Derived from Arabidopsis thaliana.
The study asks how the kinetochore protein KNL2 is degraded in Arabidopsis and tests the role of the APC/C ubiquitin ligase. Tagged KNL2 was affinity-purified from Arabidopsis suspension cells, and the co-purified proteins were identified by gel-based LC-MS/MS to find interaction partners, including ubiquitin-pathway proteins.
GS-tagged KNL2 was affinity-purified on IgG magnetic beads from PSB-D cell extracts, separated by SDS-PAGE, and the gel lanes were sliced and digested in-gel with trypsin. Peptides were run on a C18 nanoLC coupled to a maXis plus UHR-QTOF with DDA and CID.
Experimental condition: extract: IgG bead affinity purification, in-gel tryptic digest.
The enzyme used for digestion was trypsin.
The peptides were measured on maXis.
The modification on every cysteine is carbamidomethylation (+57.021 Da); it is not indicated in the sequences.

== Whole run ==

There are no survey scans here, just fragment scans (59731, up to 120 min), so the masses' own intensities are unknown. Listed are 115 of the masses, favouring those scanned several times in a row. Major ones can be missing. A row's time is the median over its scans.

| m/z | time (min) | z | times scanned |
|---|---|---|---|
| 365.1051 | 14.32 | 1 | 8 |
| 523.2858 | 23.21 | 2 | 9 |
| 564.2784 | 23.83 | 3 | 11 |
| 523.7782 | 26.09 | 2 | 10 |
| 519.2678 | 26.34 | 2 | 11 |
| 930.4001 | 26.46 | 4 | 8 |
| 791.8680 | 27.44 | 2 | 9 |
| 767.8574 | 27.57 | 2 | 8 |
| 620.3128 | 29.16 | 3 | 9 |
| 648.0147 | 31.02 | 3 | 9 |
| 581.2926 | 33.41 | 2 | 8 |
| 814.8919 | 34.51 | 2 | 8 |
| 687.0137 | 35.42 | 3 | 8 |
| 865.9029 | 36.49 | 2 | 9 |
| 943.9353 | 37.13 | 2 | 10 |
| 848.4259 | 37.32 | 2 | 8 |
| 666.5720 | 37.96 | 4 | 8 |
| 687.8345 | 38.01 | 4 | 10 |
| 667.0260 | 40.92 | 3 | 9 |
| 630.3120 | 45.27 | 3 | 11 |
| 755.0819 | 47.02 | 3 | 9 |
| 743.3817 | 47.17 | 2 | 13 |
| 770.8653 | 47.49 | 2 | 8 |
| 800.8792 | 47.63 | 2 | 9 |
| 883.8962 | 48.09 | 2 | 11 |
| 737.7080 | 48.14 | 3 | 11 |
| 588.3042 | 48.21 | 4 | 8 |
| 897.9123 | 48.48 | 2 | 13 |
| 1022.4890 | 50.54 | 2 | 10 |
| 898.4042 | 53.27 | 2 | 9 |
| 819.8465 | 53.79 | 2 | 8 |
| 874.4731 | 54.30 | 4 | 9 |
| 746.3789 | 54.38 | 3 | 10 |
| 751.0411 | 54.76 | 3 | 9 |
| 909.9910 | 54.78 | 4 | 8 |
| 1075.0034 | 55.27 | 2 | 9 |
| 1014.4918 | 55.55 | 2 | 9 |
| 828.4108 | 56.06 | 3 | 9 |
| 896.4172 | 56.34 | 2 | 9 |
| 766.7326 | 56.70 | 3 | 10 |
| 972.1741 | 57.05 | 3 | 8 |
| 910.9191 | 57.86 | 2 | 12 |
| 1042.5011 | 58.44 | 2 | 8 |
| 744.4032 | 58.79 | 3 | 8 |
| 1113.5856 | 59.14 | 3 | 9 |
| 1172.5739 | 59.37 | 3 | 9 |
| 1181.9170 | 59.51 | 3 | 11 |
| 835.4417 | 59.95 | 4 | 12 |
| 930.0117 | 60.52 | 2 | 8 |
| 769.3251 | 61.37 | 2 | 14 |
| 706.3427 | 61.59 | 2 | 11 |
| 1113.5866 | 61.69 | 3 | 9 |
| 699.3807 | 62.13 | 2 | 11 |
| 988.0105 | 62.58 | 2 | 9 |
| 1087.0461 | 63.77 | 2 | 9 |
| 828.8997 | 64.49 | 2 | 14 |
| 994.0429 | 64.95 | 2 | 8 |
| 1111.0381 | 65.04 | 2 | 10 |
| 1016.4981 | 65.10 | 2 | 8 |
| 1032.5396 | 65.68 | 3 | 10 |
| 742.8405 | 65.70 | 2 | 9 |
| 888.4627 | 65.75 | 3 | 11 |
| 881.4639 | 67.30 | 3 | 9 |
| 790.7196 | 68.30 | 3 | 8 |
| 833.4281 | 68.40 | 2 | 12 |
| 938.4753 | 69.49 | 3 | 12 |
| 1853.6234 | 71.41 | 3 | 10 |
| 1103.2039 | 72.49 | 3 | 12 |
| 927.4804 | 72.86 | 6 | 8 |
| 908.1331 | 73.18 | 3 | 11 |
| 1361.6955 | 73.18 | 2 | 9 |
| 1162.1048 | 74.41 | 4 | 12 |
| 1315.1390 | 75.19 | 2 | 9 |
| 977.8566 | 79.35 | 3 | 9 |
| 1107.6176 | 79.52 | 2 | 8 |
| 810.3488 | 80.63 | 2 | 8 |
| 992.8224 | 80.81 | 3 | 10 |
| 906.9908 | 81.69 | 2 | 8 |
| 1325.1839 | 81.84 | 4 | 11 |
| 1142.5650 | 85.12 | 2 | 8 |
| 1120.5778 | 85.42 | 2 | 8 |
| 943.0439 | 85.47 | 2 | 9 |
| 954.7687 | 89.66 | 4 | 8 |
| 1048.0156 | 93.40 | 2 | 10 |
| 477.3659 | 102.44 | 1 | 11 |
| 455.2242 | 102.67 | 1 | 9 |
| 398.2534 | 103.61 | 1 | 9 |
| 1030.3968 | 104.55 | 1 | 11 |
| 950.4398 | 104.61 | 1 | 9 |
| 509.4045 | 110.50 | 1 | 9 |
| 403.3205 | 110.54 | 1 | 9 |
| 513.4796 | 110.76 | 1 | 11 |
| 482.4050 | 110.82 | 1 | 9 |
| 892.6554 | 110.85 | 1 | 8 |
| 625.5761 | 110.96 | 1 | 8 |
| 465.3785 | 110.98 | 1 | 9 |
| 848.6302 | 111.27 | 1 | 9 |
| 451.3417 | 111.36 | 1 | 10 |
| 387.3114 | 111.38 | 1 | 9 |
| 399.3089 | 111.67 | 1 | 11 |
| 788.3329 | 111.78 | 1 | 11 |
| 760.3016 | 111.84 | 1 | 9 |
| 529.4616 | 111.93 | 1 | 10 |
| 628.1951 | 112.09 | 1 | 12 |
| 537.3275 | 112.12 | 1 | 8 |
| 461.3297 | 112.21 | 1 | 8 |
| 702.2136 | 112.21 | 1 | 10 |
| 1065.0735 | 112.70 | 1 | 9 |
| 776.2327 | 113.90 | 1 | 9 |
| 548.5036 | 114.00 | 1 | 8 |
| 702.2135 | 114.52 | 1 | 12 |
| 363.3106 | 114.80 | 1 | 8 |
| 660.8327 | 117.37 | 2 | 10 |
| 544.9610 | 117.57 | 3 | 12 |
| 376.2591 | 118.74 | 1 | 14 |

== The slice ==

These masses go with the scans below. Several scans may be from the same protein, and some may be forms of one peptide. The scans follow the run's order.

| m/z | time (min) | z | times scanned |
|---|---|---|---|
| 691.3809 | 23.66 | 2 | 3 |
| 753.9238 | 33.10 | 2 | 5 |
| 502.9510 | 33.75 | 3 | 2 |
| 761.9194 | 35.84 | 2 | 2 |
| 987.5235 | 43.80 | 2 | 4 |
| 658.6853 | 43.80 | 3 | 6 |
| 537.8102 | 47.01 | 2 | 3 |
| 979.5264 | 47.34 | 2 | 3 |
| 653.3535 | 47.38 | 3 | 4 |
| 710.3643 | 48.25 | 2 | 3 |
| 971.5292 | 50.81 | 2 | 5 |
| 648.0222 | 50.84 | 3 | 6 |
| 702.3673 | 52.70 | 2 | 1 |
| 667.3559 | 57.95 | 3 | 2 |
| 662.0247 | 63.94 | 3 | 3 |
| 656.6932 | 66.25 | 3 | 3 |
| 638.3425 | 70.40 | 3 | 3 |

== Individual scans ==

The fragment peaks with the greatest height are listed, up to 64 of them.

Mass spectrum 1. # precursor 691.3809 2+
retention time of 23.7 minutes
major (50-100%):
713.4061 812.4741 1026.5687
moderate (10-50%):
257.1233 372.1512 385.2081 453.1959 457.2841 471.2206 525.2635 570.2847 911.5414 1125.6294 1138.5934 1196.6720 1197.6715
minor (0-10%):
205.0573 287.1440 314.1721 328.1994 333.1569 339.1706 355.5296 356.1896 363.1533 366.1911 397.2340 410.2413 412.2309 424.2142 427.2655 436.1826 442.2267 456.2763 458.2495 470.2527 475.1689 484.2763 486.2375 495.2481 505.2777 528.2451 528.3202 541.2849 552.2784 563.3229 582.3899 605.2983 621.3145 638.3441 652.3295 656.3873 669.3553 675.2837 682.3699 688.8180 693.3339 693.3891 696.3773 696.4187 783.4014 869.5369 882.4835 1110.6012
Peak annotations: 713.41 -> y7, 1026.57 -> y10, 812.47 -> y8, 911.54 -> y9, 570.28 -> b6, 257.12 -> b3, 457.28 -> y4, 471.22 -> b5, 1125.63 -> y11, 385.21 -> int AVDV, 1197.67 -> y12 isotope, 1138.59 -> b12, 1196.67 -> y12, 456.28 -> y9 2+, 669.36 -> b7, 696.38 -> y7-NH3, 563.32 -> y11 2+, 1110.60 -> a12, 656.39 -> y6, 356.19 -> b4, 328.20 -> a4, 314.17 -> int VDV, 528.32 -> y5, 652.33 -> b7-NH3, 505.28 -> y10-NH3 2+, 682.37 -> precursor-H2O 2+, 339.17 -> b4-NH3, 552.28 -> b6-H2O
Putative peptide: GQAVDVVGQAGRPK - 99%

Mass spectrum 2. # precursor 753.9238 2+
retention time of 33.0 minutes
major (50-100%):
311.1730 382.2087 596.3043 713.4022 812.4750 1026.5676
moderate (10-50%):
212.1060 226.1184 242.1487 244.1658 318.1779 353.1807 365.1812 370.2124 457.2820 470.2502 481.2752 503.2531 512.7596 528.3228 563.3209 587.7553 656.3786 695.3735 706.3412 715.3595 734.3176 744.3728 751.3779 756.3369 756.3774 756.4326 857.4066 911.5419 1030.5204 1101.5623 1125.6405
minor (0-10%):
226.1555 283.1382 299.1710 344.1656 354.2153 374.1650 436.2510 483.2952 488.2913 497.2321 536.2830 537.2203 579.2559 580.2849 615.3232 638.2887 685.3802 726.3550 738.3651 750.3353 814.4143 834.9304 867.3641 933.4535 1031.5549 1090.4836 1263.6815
Against scan 1, this peptide measures about 125.09 Da heavier. Recurring here: scan 1's y5, y6, y7, y8, y9, y10, y11 and y11 2+. Shifted by that mass: scan 1's b3 to 382.21 (b4 here), b4 to 481.28 (b5 here), b5 to 596.30 (b6 here), b6 to 695.37 (b7 here), b12 to 1263.68 (b13 here).
Peak annotations: 382.21 -> b4, 596.30 -> b6, 1026.57 -> y10, 311.17 -> b3, 812.48 -> y8, 713.40 -> y7, 911.54 -> y9, 695.37 -> b7, 1125.64 -> y11, 528.32 -> y5, 481.28 -> b5, 457.28 -> y4, 365.18 -> b4-NH3, 656.38 -> y6, 244.17 -> y2, 563.32 -> y11 2+, 226.16 -> y2-H2O, 354.22 -> a4, 299.17 -> int QAV, 1263.68 -> b13
Putative peptide: (+26)-VGQAVDVVGQAGRPK - 90%

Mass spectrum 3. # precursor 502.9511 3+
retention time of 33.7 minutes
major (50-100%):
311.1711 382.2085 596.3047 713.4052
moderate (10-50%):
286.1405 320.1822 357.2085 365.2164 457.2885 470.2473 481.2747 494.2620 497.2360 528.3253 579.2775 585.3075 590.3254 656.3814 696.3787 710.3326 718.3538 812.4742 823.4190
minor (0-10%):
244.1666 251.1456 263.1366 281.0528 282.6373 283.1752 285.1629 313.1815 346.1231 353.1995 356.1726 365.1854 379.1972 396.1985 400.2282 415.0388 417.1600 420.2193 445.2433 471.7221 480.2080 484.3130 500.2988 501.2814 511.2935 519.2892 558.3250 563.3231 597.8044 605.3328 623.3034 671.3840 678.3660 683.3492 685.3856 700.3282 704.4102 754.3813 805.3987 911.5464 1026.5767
Same neutral mass as scan 2, at another charge. Recurring here: scan 2's y4, y5, y6, y7, y8, y9, y10 and y11 2+.
Peak annotations: 713.41 -> y7, 382.21 -> b4, 596.30 -> b6, 311.17 -> b3, 528.33 -> y5, 812.47 -> y8, 696.38 -> y7-NH3, 457.29 -> y4, 590.33 -> y12-NH3 2+, 656.38 -> y6, 357.21 -> y7 2+, 320.18 -> y6-NH3 2+, 481.27 -> b5, 579.28 -> b6-NH3, 286.14 -> int AVD, 511.29 -> y5-NH3, 244.17 -> y2, 911.55 -> y9, 365.19 -> b4-NH3, 1026.58 -> y10, 563.32 -> y11 2+, 283.18 -> a3
Putative peptide: (+26)-VGQAVDVVGQAGRPK - 90%

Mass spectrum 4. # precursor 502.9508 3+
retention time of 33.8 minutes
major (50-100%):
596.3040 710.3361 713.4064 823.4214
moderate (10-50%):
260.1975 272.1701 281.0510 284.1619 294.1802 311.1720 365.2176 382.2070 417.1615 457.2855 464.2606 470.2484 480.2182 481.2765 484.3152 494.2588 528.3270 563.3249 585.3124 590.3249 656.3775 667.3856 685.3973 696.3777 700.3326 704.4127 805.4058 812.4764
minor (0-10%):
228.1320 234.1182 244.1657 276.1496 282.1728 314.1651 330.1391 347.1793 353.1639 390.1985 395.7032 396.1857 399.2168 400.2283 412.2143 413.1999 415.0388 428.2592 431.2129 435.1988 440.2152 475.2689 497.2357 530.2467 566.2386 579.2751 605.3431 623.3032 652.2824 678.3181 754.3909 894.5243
Same precursor as scan 3 and at about the same time. The peaks in common include scan 3's b6, y2, y4, y5, y6, y7, y8 and y11 2+.
Peak annotations: 713.41 -> y7, 596.30 -> b6, 382.21 -> b4, 311.17 -> b3, 528.33 -> y5, 696.38 -> y7-NH3, 812.48 -> y8, 481.28 -> b5, 656.38 -> y6, 563.32 -> y11 2+, 457.29 -> y4, 590.32 -> y12-NH3 2+, 894.52 -> y9-NH3, 579.28 -> b6-NH3, 244.17 -> y2
Putative peptide: (+26)-VGQAVDVVGQAGRPK - 90%

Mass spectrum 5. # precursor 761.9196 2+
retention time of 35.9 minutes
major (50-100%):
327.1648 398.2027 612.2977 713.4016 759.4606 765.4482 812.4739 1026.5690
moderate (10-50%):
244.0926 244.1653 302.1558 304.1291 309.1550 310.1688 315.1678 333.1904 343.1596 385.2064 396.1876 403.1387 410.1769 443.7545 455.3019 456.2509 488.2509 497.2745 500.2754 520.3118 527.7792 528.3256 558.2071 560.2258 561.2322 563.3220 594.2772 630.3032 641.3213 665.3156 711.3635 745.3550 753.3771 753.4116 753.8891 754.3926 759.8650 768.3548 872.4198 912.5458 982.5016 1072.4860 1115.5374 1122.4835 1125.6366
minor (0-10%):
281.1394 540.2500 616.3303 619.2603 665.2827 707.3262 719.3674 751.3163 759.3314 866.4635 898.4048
Relative to scan 2, the neutral mass is about 15.99 Da heavier. The peaks in common include scan 2's y2, y5, y7, y8, y10, y11 and y11 2+. Shifted by that mass: scan 2's b3 to 327.16, b4 to 398.20, b5 to 497.27, b6 to 612.30, b7 to 711.36.
Peak annotations: 398.20 -> b4, 327.16 -> b3, 1026.57 -> y10, 713.40 -> y7, 812.47 -> y8, 612.30 -> b6, 497.27 -> b5, 1125.64 -> y11, 309.16 -> b3-H2O, 711.36 -> b7, 528.33 -> y5, 753.41 -> precursor-NH3 2+, 244.17 -> y2, 385.21 -> int AVDV, 563.32 -> y11 2+
Putative peptide: (ac)-VGQAVDVVGQAGRPK - 85%

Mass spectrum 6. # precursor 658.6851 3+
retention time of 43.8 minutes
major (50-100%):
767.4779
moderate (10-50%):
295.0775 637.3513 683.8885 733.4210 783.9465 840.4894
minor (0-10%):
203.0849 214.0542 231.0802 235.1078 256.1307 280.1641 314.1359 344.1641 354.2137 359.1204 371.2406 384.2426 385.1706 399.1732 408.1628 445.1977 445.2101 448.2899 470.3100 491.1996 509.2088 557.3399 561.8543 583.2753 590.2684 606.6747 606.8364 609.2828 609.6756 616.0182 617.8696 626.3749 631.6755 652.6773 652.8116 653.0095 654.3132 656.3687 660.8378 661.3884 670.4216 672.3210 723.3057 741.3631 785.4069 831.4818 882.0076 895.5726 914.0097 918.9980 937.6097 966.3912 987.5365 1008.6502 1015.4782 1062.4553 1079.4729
Peak annotations: 767.48 -> y7, 783.95 -> y14 2+, 840.49 -> y15 2+, 637.35 -> precursor-CH4SO 3+, 733.42 -> y13 2+, 295.08 -> b2, 683.89 -> y12 2+, 895.57 -> y8, 384.24 -> y7 2+, 408.16 -> b3, 557.34 -> y5, 344.16 -> b3-CH4SO, 1079.47 -> b9, 626.37 -> y11 2+, 966.39 -> b8, 371.24 -> y3, 914.01 -> y16 2+, 231.08 -> b2-CH4SO, 653.01 -> precursor-NH3 3+, 590.27 -> b5-H2O, 448.29 -> y8 2+, 509.21 -> b4, 670.42 -> y6, 723.31 -> b6, 1015.48 -> b9-CH4SO, 491.20 -> b4-H2O, 831.48 -> y15-H2O 2+, 561.85 -> y10 2+, 354.21 -> y3-NH3, 470.31 -> y4, 652.68 -> precursor-H2O 3+, 1062.46 -> b9-NH3, 1008.65 -> y9, 882.01 -> y16-CH4SO 2+, 609.68 -> y16 3+, 359.12 -> int DEN, 652.81 -> b11 2+, 445.21 -> b4-CH4SO
Putative peptide: M(ox)M(ox)LTVDENLKPLSVPVR - 99%

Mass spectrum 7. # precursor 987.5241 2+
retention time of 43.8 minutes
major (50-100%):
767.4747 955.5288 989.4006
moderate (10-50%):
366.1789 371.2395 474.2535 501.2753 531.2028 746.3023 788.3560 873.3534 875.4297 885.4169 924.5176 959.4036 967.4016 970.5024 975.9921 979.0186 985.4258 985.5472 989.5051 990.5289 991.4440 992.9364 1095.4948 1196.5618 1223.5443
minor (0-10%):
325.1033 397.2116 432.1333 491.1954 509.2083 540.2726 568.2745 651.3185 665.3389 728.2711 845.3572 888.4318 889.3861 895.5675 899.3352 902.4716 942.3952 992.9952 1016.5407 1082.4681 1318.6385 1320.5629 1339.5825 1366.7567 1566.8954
Same neutral mass as scan 6, in a different charge state and at about the same time. The peaks in common include that scan's b4, y3, y7 and y8.
Peak annotations: 767.47 -> y7, 371.24 -> y3, 979.02 -> precursor-NH3 2+, 1366.76 -> y12, 1566.90 -> y14, 491.20 -> b4-H2O, 509.21 -> b4, 895.57 -> y8
Putative peptide: M(ox)M(ox)LTVDENLKPLSVPVR - 90%

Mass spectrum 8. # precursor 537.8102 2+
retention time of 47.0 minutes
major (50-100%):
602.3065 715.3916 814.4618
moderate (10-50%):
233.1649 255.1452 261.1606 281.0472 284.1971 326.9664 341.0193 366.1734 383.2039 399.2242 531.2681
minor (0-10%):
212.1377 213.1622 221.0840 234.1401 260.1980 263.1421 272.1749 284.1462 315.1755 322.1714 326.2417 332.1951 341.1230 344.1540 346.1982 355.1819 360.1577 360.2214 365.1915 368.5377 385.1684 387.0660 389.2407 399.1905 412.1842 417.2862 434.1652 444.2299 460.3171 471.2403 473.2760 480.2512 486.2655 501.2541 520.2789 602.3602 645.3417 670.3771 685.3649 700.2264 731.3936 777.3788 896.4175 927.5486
Peak annotations: 715.39 -> y6, 814.46 -> y7, 602.31 -> y5, 233.16 -> a2, 531.27 -> y4, 261.16 -> b2, 255.15 -> y2-NH3, 399.22 -> y7-NH3 2+, 383.20 -> y3-NH3, 284.20 -> int VLA, 272.17 -> y2, 444.23 -> int LAMQ, 326.24 -> int LVL, 360.22 -> b3, 927.55 -> y8
Putative peptide: FLVLAMQPR - 99%

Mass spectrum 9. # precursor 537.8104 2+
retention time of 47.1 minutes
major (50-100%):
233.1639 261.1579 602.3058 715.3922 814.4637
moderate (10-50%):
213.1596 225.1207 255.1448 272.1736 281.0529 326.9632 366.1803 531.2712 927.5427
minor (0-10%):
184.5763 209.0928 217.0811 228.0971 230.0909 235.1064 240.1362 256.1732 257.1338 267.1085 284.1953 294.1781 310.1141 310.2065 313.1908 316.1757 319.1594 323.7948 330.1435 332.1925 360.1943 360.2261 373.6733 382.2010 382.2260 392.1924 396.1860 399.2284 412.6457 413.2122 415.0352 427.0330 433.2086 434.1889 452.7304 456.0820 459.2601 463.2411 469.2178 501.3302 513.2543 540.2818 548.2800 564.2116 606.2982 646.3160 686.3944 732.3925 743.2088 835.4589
Same precursor as scan 8 and at about the same time. Shared peaks include that scan's b2, b3, y2, y4, y5, y6, y7 and y8.
Peak annotations: 602.31 -> y5, 715.39 -> y6, 814.46 -> y7, 233.16 -> a2, 261.16 -> b2, 255.14 -> y2-NH3, 531.27 -> y4, 272.17 -> y2, 213.16 -> int LV, 927.54 -> y8, 399.23 -> y7-NH3 2+, 360.23 -> b3, 284.20 -> int VLA
Putative peptide: FLVLAMQPR - 99%

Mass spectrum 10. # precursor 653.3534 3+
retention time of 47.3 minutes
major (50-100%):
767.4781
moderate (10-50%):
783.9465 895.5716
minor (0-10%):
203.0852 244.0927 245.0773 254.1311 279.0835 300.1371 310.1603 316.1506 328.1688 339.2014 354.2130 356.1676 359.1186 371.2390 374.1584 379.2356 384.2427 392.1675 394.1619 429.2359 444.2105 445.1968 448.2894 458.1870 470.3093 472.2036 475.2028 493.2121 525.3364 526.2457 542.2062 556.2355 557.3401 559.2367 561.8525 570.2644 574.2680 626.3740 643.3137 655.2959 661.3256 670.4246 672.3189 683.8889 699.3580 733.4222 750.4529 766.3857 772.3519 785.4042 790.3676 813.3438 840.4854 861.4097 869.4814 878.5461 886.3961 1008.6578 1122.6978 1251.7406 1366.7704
Relative to scan 6, the neutral mass is about 16.00 Da lighter. Shared peaks include scan 6's y8 2+, y9, y10 2+, y11 2+, y12 2+, y13 2+, y14 2+ and y15 2+. Shifted by that mass: scan 6's b2 to 279.08, b3 to 392.17, b4 to 493.21.
Peak annotations: 767.48 -> y7, 895.57 -> y8, 783.95 -> y14 2+, 392.17 -> b3, 328.17 -> b3-CH4SO, 371.24 -> y3, 279.08 -> b2, 359.12 -> int DEN, 557.34 -> y5, 840.49 -> y15 2+, 670.42 -> y6, 683.89 -> y12 2+, 354.21 -> y3-NH3, 733.42 -> y13 2+, 1366.77 -> y12, 1122.70 -> y10, 384.24 -> y7 2+, 1008.66 -> y9, 472.20 -> int DENL, 626.37 -> y11 2+, 316.15 -> int TVD, 470.31 -> y4, 475.20 -> b4-H2O, 458.19 -> int VDEN, 750.45 -> y7-NH3, 643.31 -> b6-CH4SO, 785.40 -> b14-H2O 2+, 886.40 -> b8-CH4SO, 574.27 -> b5-H2O, 772.35 -> b7-CH4SO, 1251.74 -> y11, 448.29 -> y8 2+, 429.24 -> int LTVD, 245.08 -> int DE, 493.21 -> b4, 561.85 -> y10 2+, 374.16 -> b3-H2O, 878.55 -> y8-NH3, 244.09 -> int EN
Putative peptide: MM(ox)LTVDENLKPLSVPVR - 55% / M(ox)MLTVDENLKPLSVPVR - 45%

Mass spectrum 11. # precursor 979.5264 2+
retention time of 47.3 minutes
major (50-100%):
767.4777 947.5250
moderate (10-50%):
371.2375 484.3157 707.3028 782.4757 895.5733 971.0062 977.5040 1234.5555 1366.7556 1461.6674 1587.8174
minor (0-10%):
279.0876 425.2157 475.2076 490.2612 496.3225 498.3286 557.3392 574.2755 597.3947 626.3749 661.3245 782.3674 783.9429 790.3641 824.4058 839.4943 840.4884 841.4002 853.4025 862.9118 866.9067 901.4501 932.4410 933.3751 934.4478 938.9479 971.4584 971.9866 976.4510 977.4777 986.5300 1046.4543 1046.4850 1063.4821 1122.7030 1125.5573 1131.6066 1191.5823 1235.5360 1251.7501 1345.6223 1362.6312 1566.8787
Compared with scan 6, this peptide measures about 16.00 Da lighter. The peaks in common include that scan's y3, y5, y7, y8, y11 2+, y14 2+ and y15 2+. Shifted by that mass: scan 6's b2 to 279.09, b6 to 707.30, b9 to 1063.48.
Peak annotations: 947.53 -> precursor-CH4SO 2+, 767.48 -> y7, 371.24 -> y3, 895.57 -> y8, 971.01 -> precursor-NH3 2+, 707.30 -> b6, 1366.76 -> y12, 1587.82 -> b14, 783.94 -> y14 2+, 1191.58 -> b10, 1566.88 -> y14, 1251.75 -> y11, 574.28 -> b5-H2O, 840.49 -> y15 2+, 1122.70 -> y10, 557.34 -> y5, 626.37 -> y11 2+, 279.09 -> b2, 496.32 -> y9-NH3 2+, 475.21 -> b4-H2O, 1046.45 -> b9-NH3, 1063.48 -> b9, 933.38 -> b8-NH3
Putative peptide: MM(ox)LTVDENLKPLSVPVR - 60% / M(ox)MLTVDENLKPLSVPVR - 35%

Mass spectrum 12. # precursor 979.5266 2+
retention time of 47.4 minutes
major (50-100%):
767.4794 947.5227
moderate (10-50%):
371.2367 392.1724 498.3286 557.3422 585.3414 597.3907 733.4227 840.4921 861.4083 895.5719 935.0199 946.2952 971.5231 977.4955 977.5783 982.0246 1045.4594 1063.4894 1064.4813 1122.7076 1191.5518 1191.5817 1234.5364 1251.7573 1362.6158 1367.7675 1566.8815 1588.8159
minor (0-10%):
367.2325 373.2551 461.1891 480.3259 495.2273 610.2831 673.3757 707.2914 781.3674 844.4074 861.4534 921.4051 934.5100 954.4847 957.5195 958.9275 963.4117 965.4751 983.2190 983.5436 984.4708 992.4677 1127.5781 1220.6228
Relative to scan 6, this peptide measures about 15.99 Da lighter. Recurring here: that scan's y3, y5, y7, y8, y13 2+ and y15 2+. Moved by the same mass: scan 6's b3 to 392.17, b9 to 1063.49.
Peak annotations: 767.48 -> y7, 371.24 -> y3, 392.17 -> b3, 1122.71 -> y10, 895.57 -> y8, 1045.46 -> b9-H2O, 840.49 -> y15 2+, 1251.76 -> y11, 733.42 -> y13 2+, 1063.49 -> b9, 1566.88 -> y14, 557.34 -> y5, 1191.58 -> b10, 1127.58 -> b10-CH4SO
Putative peptide: MM(ox)LTVDENLKPLSVPVR - 55% / M(ox)MLTVDENLKPLSVPVR - 45%

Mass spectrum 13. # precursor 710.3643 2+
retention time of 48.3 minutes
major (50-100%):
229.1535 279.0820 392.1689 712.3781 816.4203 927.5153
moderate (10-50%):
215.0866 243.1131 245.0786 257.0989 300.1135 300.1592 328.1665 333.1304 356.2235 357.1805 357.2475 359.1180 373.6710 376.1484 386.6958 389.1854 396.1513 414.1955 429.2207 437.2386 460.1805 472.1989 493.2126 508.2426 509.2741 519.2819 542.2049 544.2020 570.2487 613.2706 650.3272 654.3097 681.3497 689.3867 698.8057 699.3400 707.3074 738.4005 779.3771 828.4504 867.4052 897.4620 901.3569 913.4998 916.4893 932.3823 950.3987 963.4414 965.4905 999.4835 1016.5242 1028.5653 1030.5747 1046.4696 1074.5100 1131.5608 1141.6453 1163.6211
Peak annotations: 229.15 -> y2, 392.17 -> b3, 279.08 -> b2, 927.52 -> y8, 1141.65 -> y10, 359.12 -> int DEN, 1028.57 -> y9, 357.25 -> y3, 493.21 -> b4, 999.48 -> b9-CH4SO, 828.45 -> y7, 932.38 -> b8-H2O, 1046.47 -> b9-NH3, 707.31 -> b6, 215.09 -> b2-CH4SO, 950.40 -> b8, 328.17 -> b3-CH4SO
Putative peptide: M(ox)MLTVDENLKPL - 55% / MM(ox)LTVDENLKPL - 45%

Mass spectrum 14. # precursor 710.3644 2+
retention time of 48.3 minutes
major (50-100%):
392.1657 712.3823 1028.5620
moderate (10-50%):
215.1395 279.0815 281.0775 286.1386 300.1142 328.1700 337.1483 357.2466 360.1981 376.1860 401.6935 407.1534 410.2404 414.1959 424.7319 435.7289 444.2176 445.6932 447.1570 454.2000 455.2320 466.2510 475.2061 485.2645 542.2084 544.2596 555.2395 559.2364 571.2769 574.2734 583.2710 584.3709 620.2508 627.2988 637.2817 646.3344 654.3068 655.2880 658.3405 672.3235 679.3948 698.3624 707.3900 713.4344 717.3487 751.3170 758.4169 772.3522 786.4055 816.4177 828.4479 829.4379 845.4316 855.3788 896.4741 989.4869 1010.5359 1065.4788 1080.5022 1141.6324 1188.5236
Peak annotations: 392.17 -> b3, 1028.56 -> y9, 279.08 -> b2, 475.21 -> b4-H2O, 1141.63 -> y10, 574.27 -> b5-H2O, 357.25 -> y3, 828.45 -> y7, 772.35 -> b7-CH4SO, 1010.54 -> y9-H2O, 584.37 -> y5
Putative peptide: M(ox)MLTVDENLKPL - 35% / MM(ox)LTVDENLKPL - 30%

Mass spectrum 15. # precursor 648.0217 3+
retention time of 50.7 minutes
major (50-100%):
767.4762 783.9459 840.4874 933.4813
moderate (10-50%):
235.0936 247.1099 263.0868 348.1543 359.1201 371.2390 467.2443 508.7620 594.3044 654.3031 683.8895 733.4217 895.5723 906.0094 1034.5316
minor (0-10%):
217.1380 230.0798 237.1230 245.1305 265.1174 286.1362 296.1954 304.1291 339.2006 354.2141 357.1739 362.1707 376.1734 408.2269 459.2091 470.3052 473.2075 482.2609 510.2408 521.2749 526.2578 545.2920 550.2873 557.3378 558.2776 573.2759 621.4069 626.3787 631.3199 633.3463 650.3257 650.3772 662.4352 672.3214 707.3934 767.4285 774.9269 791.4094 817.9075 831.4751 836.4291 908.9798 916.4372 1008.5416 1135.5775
Relative to scan 6, this peptide measures about 31.99 Da lighter. Recurring here: scan 6's y5, y7, y8, y11 2+, y12 2+, y13 2+, y14 2+ and y15 2+. Moved by the same mass: scan 6's b2 to 263.09, b3 to 376.17.
Peak annotations: 767.48 -> y7, 840.49 -> y15 2+, 783.95 -> y14 2+, 263.09 -> b2, 895.57 -> y8, 235.09 -> a2, 733.42 -> y13 2+, 371.24 -> y3, 906.01 -> y16 2+, 683.89 -> y12 2+, 359.12 -> int DEN, 557.34 -> y5, 376.17 -> b3, 245.13 -> int ML, 470.31 -> y4, 357.17 -> int ENL, 558.28 -> b5-H2O, 626.38 -> y11 2+, 459.21 -> b4-H2O, 354.21 -> y3-NH3, 217.14 -> int ML-CO, 831.48 -> y15-H2O 2+, 296.20 -> int VPV
Putative peptide: MMLTVDENLKPLSVPVR - 99%

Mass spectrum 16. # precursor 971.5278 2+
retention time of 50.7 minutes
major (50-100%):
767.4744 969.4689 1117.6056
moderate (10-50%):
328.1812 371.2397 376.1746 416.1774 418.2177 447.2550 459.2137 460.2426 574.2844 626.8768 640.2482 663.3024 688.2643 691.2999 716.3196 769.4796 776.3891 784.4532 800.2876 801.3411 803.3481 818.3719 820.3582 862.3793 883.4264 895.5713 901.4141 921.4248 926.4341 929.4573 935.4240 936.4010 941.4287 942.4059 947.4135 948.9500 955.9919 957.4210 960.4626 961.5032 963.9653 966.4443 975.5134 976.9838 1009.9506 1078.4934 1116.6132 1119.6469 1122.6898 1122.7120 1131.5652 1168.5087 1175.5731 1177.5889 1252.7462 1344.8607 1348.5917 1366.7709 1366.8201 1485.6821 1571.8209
Same neutral mass as scan 15, in a different charge state and at about the same time. The peaks in common include scan 15's b3, y3, y7 and y8.
Peak annotations: 767.47 -> y7, 371.24 -> y3, 895.57 -> y8, 1571.82 -> b14, 820.36 -> b7, 459.21 -> b4-H2O, 1366.77 -> y12, 1122.69 -> y10, 376.17 -> b3, 1175.57 -> b10
Putative peptide: MMLTVDENLKPLSVPVR - 90%

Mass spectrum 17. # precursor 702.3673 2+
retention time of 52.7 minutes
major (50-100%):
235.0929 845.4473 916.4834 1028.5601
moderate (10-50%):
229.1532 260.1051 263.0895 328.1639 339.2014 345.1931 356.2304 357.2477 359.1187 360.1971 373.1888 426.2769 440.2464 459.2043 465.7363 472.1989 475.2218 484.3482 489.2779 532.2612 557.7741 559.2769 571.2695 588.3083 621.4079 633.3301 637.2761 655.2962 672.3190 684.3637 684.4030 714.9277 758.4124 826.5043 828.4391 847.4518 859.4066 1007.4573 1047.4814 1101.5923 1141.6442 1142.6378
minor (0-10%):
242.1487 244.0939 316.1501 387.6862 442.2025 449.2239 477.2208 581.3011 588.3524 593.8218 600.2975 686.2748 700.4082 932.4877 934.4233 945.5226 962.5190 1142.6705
Against scan 16, the neutral mass is about 538.32 Da lighter. Shifted by that mass: that scan's y7 to 229.15 (y2 here), y8 to 357.25 (y3 here), y12 to 828.44 (y7 here).
Peak annotations: 1028.56 -> y9, 235.09 -> a2, 263.09 -> b2, 357.25 -> y3, 229.15 -> y2, 359.12 -> int DEN, 459.20 -> b4-H2O, 472.20 -> int DENL, 828.44 -> y7, 1047.48 -> b9, 356.23 -> int NLK, 1141.64 -> y10, 449.22 -> a4, 316.15 -> int TVD, 477.22 -> b4
Putative peptide: MMLTVDENLKPL - 99%

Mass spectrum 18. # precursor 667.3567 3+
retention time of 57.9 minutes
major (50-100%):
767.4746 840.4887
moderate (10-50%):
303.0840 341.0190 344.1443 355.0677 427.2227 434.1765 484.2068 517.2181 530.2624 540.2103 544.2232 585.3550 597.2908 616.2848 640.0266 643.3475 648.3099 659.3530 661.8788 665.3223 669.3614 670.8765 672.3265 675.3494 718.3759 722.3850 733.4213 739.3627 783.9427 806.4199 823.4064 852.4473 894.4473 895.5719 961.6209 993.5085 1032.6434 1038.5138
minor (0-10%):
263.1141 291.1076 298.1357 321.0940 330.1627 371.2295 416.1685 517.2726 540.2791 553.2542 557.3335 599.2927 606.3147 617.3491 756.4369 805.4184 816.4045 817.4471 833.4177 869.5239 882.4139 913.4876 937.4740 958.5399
Peak annotations: 767.47 -> y7, 840.49 -> y15 2+, 783.94 -> y14 2+, 733.42 -> y13 2+, 517.22 -> b4-H2O, 806.42 -> b14-H2O 2+, 616.28 -> b5-H2O, 303.08 -> b2-H2O, 344.14 -> int VDE, 434.18 -> b3, 895.57 -> y8, 321.09 -> b2, 416.17 -> b3-H2O, 557.33 -> y5
Putative peptide: (ac)-MM(ox)LTVDENLKPLSVPVR - 20% / (ac)-M(ox)MLTVDENLKPLSVPVR - 15%

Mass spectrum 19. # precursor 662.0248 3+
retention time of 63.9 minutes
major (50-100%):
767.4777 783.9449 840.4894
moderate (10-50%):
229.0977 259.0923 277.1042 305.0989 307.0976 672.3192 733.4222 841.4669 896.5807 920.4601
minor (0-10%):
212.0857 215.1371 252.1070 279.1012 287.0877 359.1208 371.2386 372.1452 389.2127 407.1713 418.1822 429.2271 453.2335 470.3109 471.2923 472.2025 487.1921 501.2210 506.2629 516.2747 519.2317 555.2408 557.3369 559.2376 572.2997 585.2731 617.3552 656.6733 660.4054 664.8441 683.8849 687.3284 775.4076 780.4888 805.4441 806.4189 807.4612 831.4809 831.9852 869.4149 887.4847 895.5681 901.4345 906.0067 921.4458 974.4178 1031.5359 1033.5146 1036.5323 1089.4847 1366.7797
Compared with scan 7, the neutral mass is about 10.02 Da heavier. Shared peaks include that scan's y3, y7, y8 and y12. Shifted by that mass: that scan's b4 to 519.23.
Peak annotations: 767.48 -> y7, 840.49 -> y15 2+, 783.94 -> y14 2+, 277.10 -> a2, 305.10 -> b2, 733.42 -> y13 2+, 683.88 -> y12 2+, 906.01 -> y16 2+, 371.24 -> y3, 831.99 -> y15-NH3 2+, 287.09 -> b2-H2O, 472.20 -> int DENL, 557.34 -> y5, 895.57 -> y8, 831.48 -> y15-H2O 2+, 470.31 -> y4, 418.18 -> b3, 215.14 -> int LT, 501.22 -> b4-H2O, 519.23 -> b4, 359.12 -> int DEN, 1366.78 -> y12, 1089.48 -> b9
Putative peptide: (+26)-M(ox)MLTVDENLKPLSVPVR - 70% / (+26)-MM(ox)LTVDENLKPLSVPVR - 15%

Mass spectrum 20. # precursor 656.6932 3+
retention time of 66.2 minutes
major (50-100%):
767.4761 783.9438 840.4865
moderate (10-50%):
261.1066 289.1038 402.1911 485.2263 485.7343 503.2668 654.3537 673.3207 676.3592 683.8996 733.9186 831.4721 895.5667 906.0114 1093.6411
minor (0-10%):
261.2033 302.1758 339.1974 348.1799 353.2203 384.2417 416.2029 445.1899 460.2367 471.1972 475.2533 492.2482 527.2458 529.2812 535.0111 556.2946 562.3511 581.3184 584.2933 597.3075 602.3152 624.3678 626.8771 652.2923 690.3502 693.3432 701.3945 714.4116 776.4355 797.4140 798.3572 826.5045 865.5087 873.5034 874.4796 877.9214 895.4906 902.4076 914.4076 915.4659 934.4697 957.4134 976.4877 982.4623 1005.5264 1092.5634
Peak annotations: 767.48 -> y7, 840.49 -> y15 2+, 783.94 -> y14 2+, 261.11 -> a2, 289.10 -> b2, 895.57 -> y8, 485.23 -> b4-H2O, 831.47 -> y15-H2O 2+, 402.19 -> b3, 683.90 -> y12 2+, 906.01 -> y16 2+, 584.29 -> b5-H2O, 384.24 -> y7 2+, 445.19 -> int TVDE, 602.32 -> b5
Putative peptide: (+26)-MMLTVDENLKPLSVPVR - 35%

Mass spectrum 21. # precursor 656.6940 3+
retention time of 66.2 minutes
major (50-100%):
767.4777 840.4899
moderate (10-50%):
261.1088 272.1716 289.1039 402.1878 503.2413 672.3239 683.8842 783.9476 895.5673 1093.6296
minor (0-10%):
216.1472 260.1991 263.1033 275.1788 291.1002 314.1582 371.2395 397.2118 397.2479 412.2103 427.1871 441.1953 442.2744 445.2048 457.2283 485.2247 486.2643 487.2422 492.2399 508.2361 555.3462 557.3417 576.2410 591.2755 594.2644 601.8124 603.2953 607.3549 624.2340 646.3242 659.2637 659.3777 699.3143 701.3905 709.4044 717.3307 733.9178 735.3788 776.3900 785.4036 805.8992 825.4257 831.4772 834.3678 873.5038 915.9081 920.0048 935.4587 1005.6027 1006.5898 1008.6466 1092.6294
Relative to scan 15, this peptide measures about 26.02 Da heavier. Shared peaks include that scan's y3, y5, y7, y8, y12 2+, y14 2+ and y15 2+. Moved by the same mass: that scan's b2 to 289.10, b3 to 402.19.
Peak annotations: 767.48 -> y7, 840.49 -> y15 2+, 261.11 -> a2, 783.95 -> y14 2+, 289.10 -> b2, 895.57 -> y8, 683.88 -> y12 2+, 503.24 -> b4, 402.19 -> b3, 485.22 -> b4-H2O, 717.33 -> b6, 371.24 -> y3, 557.34 -> y5, 1008.65 -> y9, 699.31 -> b6-H2O, 831.48 -> y15-H2O 2+
Putative peptide: (+26)-MMLTVDENLKPLSVPVR - 85%

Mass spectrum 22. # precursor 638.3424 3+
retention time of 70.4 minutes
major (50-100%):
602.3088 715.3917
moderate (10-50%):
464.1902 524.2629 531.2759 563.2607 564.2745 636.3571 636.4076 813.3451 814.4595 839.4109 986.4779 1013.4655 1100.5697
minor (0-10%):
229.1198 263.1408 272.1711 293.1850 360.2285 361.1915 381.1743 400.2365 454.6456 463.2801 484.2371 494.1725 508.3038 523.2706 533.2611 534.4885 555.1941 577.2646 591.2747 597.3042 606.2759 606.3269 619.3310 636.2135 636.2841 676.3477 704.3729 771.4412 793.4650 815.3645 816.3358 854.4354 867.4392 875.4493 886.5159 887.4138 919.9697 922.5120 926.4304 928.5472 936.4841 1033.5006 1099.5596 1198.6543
Against scan 9, the neutral mass is about 838.40 Da heavier. Recurring here: scan 9's y2, y4, y5, y6 and y7. Shifted by that mass: that scan's b2 to 1099.56 (b8 here).
Peak annotations: 715.39 -> y6, 602.31 -> y5, 986.48 -> b7, 531.28 -> y4, 839.41 -> b6, 814.46 -> y7, 563.26 -> b4, 464.19 -> b3, 1100.57 -> b8 isotope, 1099.56 -> b8, 360.23 -> int FLV, 263.14 -> int YV, 272.17 -> y2, 676.35 -> b5
Putative peptide: YHYVLYFLVLAMQPR - 99%

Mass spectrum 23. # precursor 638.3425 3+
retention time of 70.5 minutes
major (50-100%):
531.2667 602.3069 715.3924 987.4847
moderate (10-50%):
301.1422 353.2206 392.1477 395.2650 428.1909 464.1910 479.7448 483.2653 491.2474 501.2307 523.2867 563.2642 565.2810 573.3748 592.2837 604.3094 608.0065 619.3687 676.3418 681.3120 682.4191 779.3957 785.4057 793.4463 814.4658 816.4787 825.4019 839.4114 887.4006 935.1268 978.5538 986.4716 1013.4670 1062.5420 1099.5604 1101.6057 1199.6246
The same precursor as scan 22 and at about the same time. The peaks in common include that scan's b5, b6, b7, b8, y4, y5, y6 and y7.
Peak annotations: 715.39 -> y6, 602.31 -> y5, 531.27 -> y4, 814.47 -> y7, 839.41 -> b6, 1099.56 -> b8, 676.34 -> b5, 986.47 -> b7, 464.19 -> b3, 563.26 -> b4
Putative peptide: YHYVLYFLVLAMQPR - 99%

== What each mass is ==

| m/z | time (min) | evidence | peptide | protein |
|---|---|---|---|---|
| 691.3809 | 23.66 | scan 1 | GQAVDVVGQAGRPK | RPN1A (or a close relative) |
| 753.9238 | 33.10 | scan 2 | (+26)-VGQAVDVVGQAGRPK | RPN1A (or a close relative) |
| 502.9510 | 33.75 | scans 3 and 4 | (+26)-VGQAVDVVGQAGRPK | RPN1A (or a close relative) |
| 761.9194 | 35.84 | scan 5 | (ac)-VGQAVDVVGQAGRPK | RPN1A (or a close relative) |
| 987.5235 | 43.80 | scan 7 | M(ox)M(ox)LTVDENLKPLSVPVR | RPN1A |
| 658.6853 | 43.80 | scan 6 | M(ox)M(ox)LTVDENLKPLSVPVR | RPN1A |
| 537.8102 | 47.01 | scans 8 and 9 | FLVLAMQPR | RPN1A (or a close relative) |
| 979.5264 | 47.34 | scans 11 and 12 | MM(ox)LTVDENLKPLSVPVR (site uncertain) | RPN1A |
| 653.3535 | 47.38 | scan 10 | MM(ox)LTVDENLKPLSVPVR (site uncertain) | RPN1A |
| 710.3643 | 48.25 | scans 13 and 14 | M(ox)MLTVDENLKPL (site uncertain) | RPN1A |
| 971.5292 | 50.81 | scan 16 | MMLTVDENLKPLSVPVR | RPN1A |
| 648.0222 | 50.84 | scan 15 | MMLTVDENLKPLSVPVR | RPN1A |
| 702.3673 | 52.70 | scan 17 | MMLTVDENLKPL | RPN1A |
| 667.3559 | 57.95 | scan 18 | (ac)-MM(ox)LTVDENLKPLSVPVR (only a guess) | RPN1A, if the peptide is right |
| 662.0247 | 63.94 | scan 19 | (+26)-M(ox)MLTVDENLKPLSVPVR (site uncertain) | RPN1A |
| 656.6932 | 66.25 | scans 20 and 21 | (+26)-MMLTVDENLKPLSVPVR | RPN1A |
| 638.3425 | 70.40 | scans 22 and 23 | YHYVLYFLVLAMQPR | RPN1A (or a close relative) |

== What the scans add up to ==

- Scans 1, 2, 3, 4, 5, 6, 7, 8, 9, 10, 11, 12, 13, 15, 16, 17, 19, 21, 22 and 23: 6 peptides of 26S proteasome non-ATPase regulatory subunit 2 homolog A (RPN1A, Q9SIV2). These scans cover residues 796-842 of its 891 residues. 4 of the peptides could also come from a close relative. Scans 14, 18 and 20 may belong here too.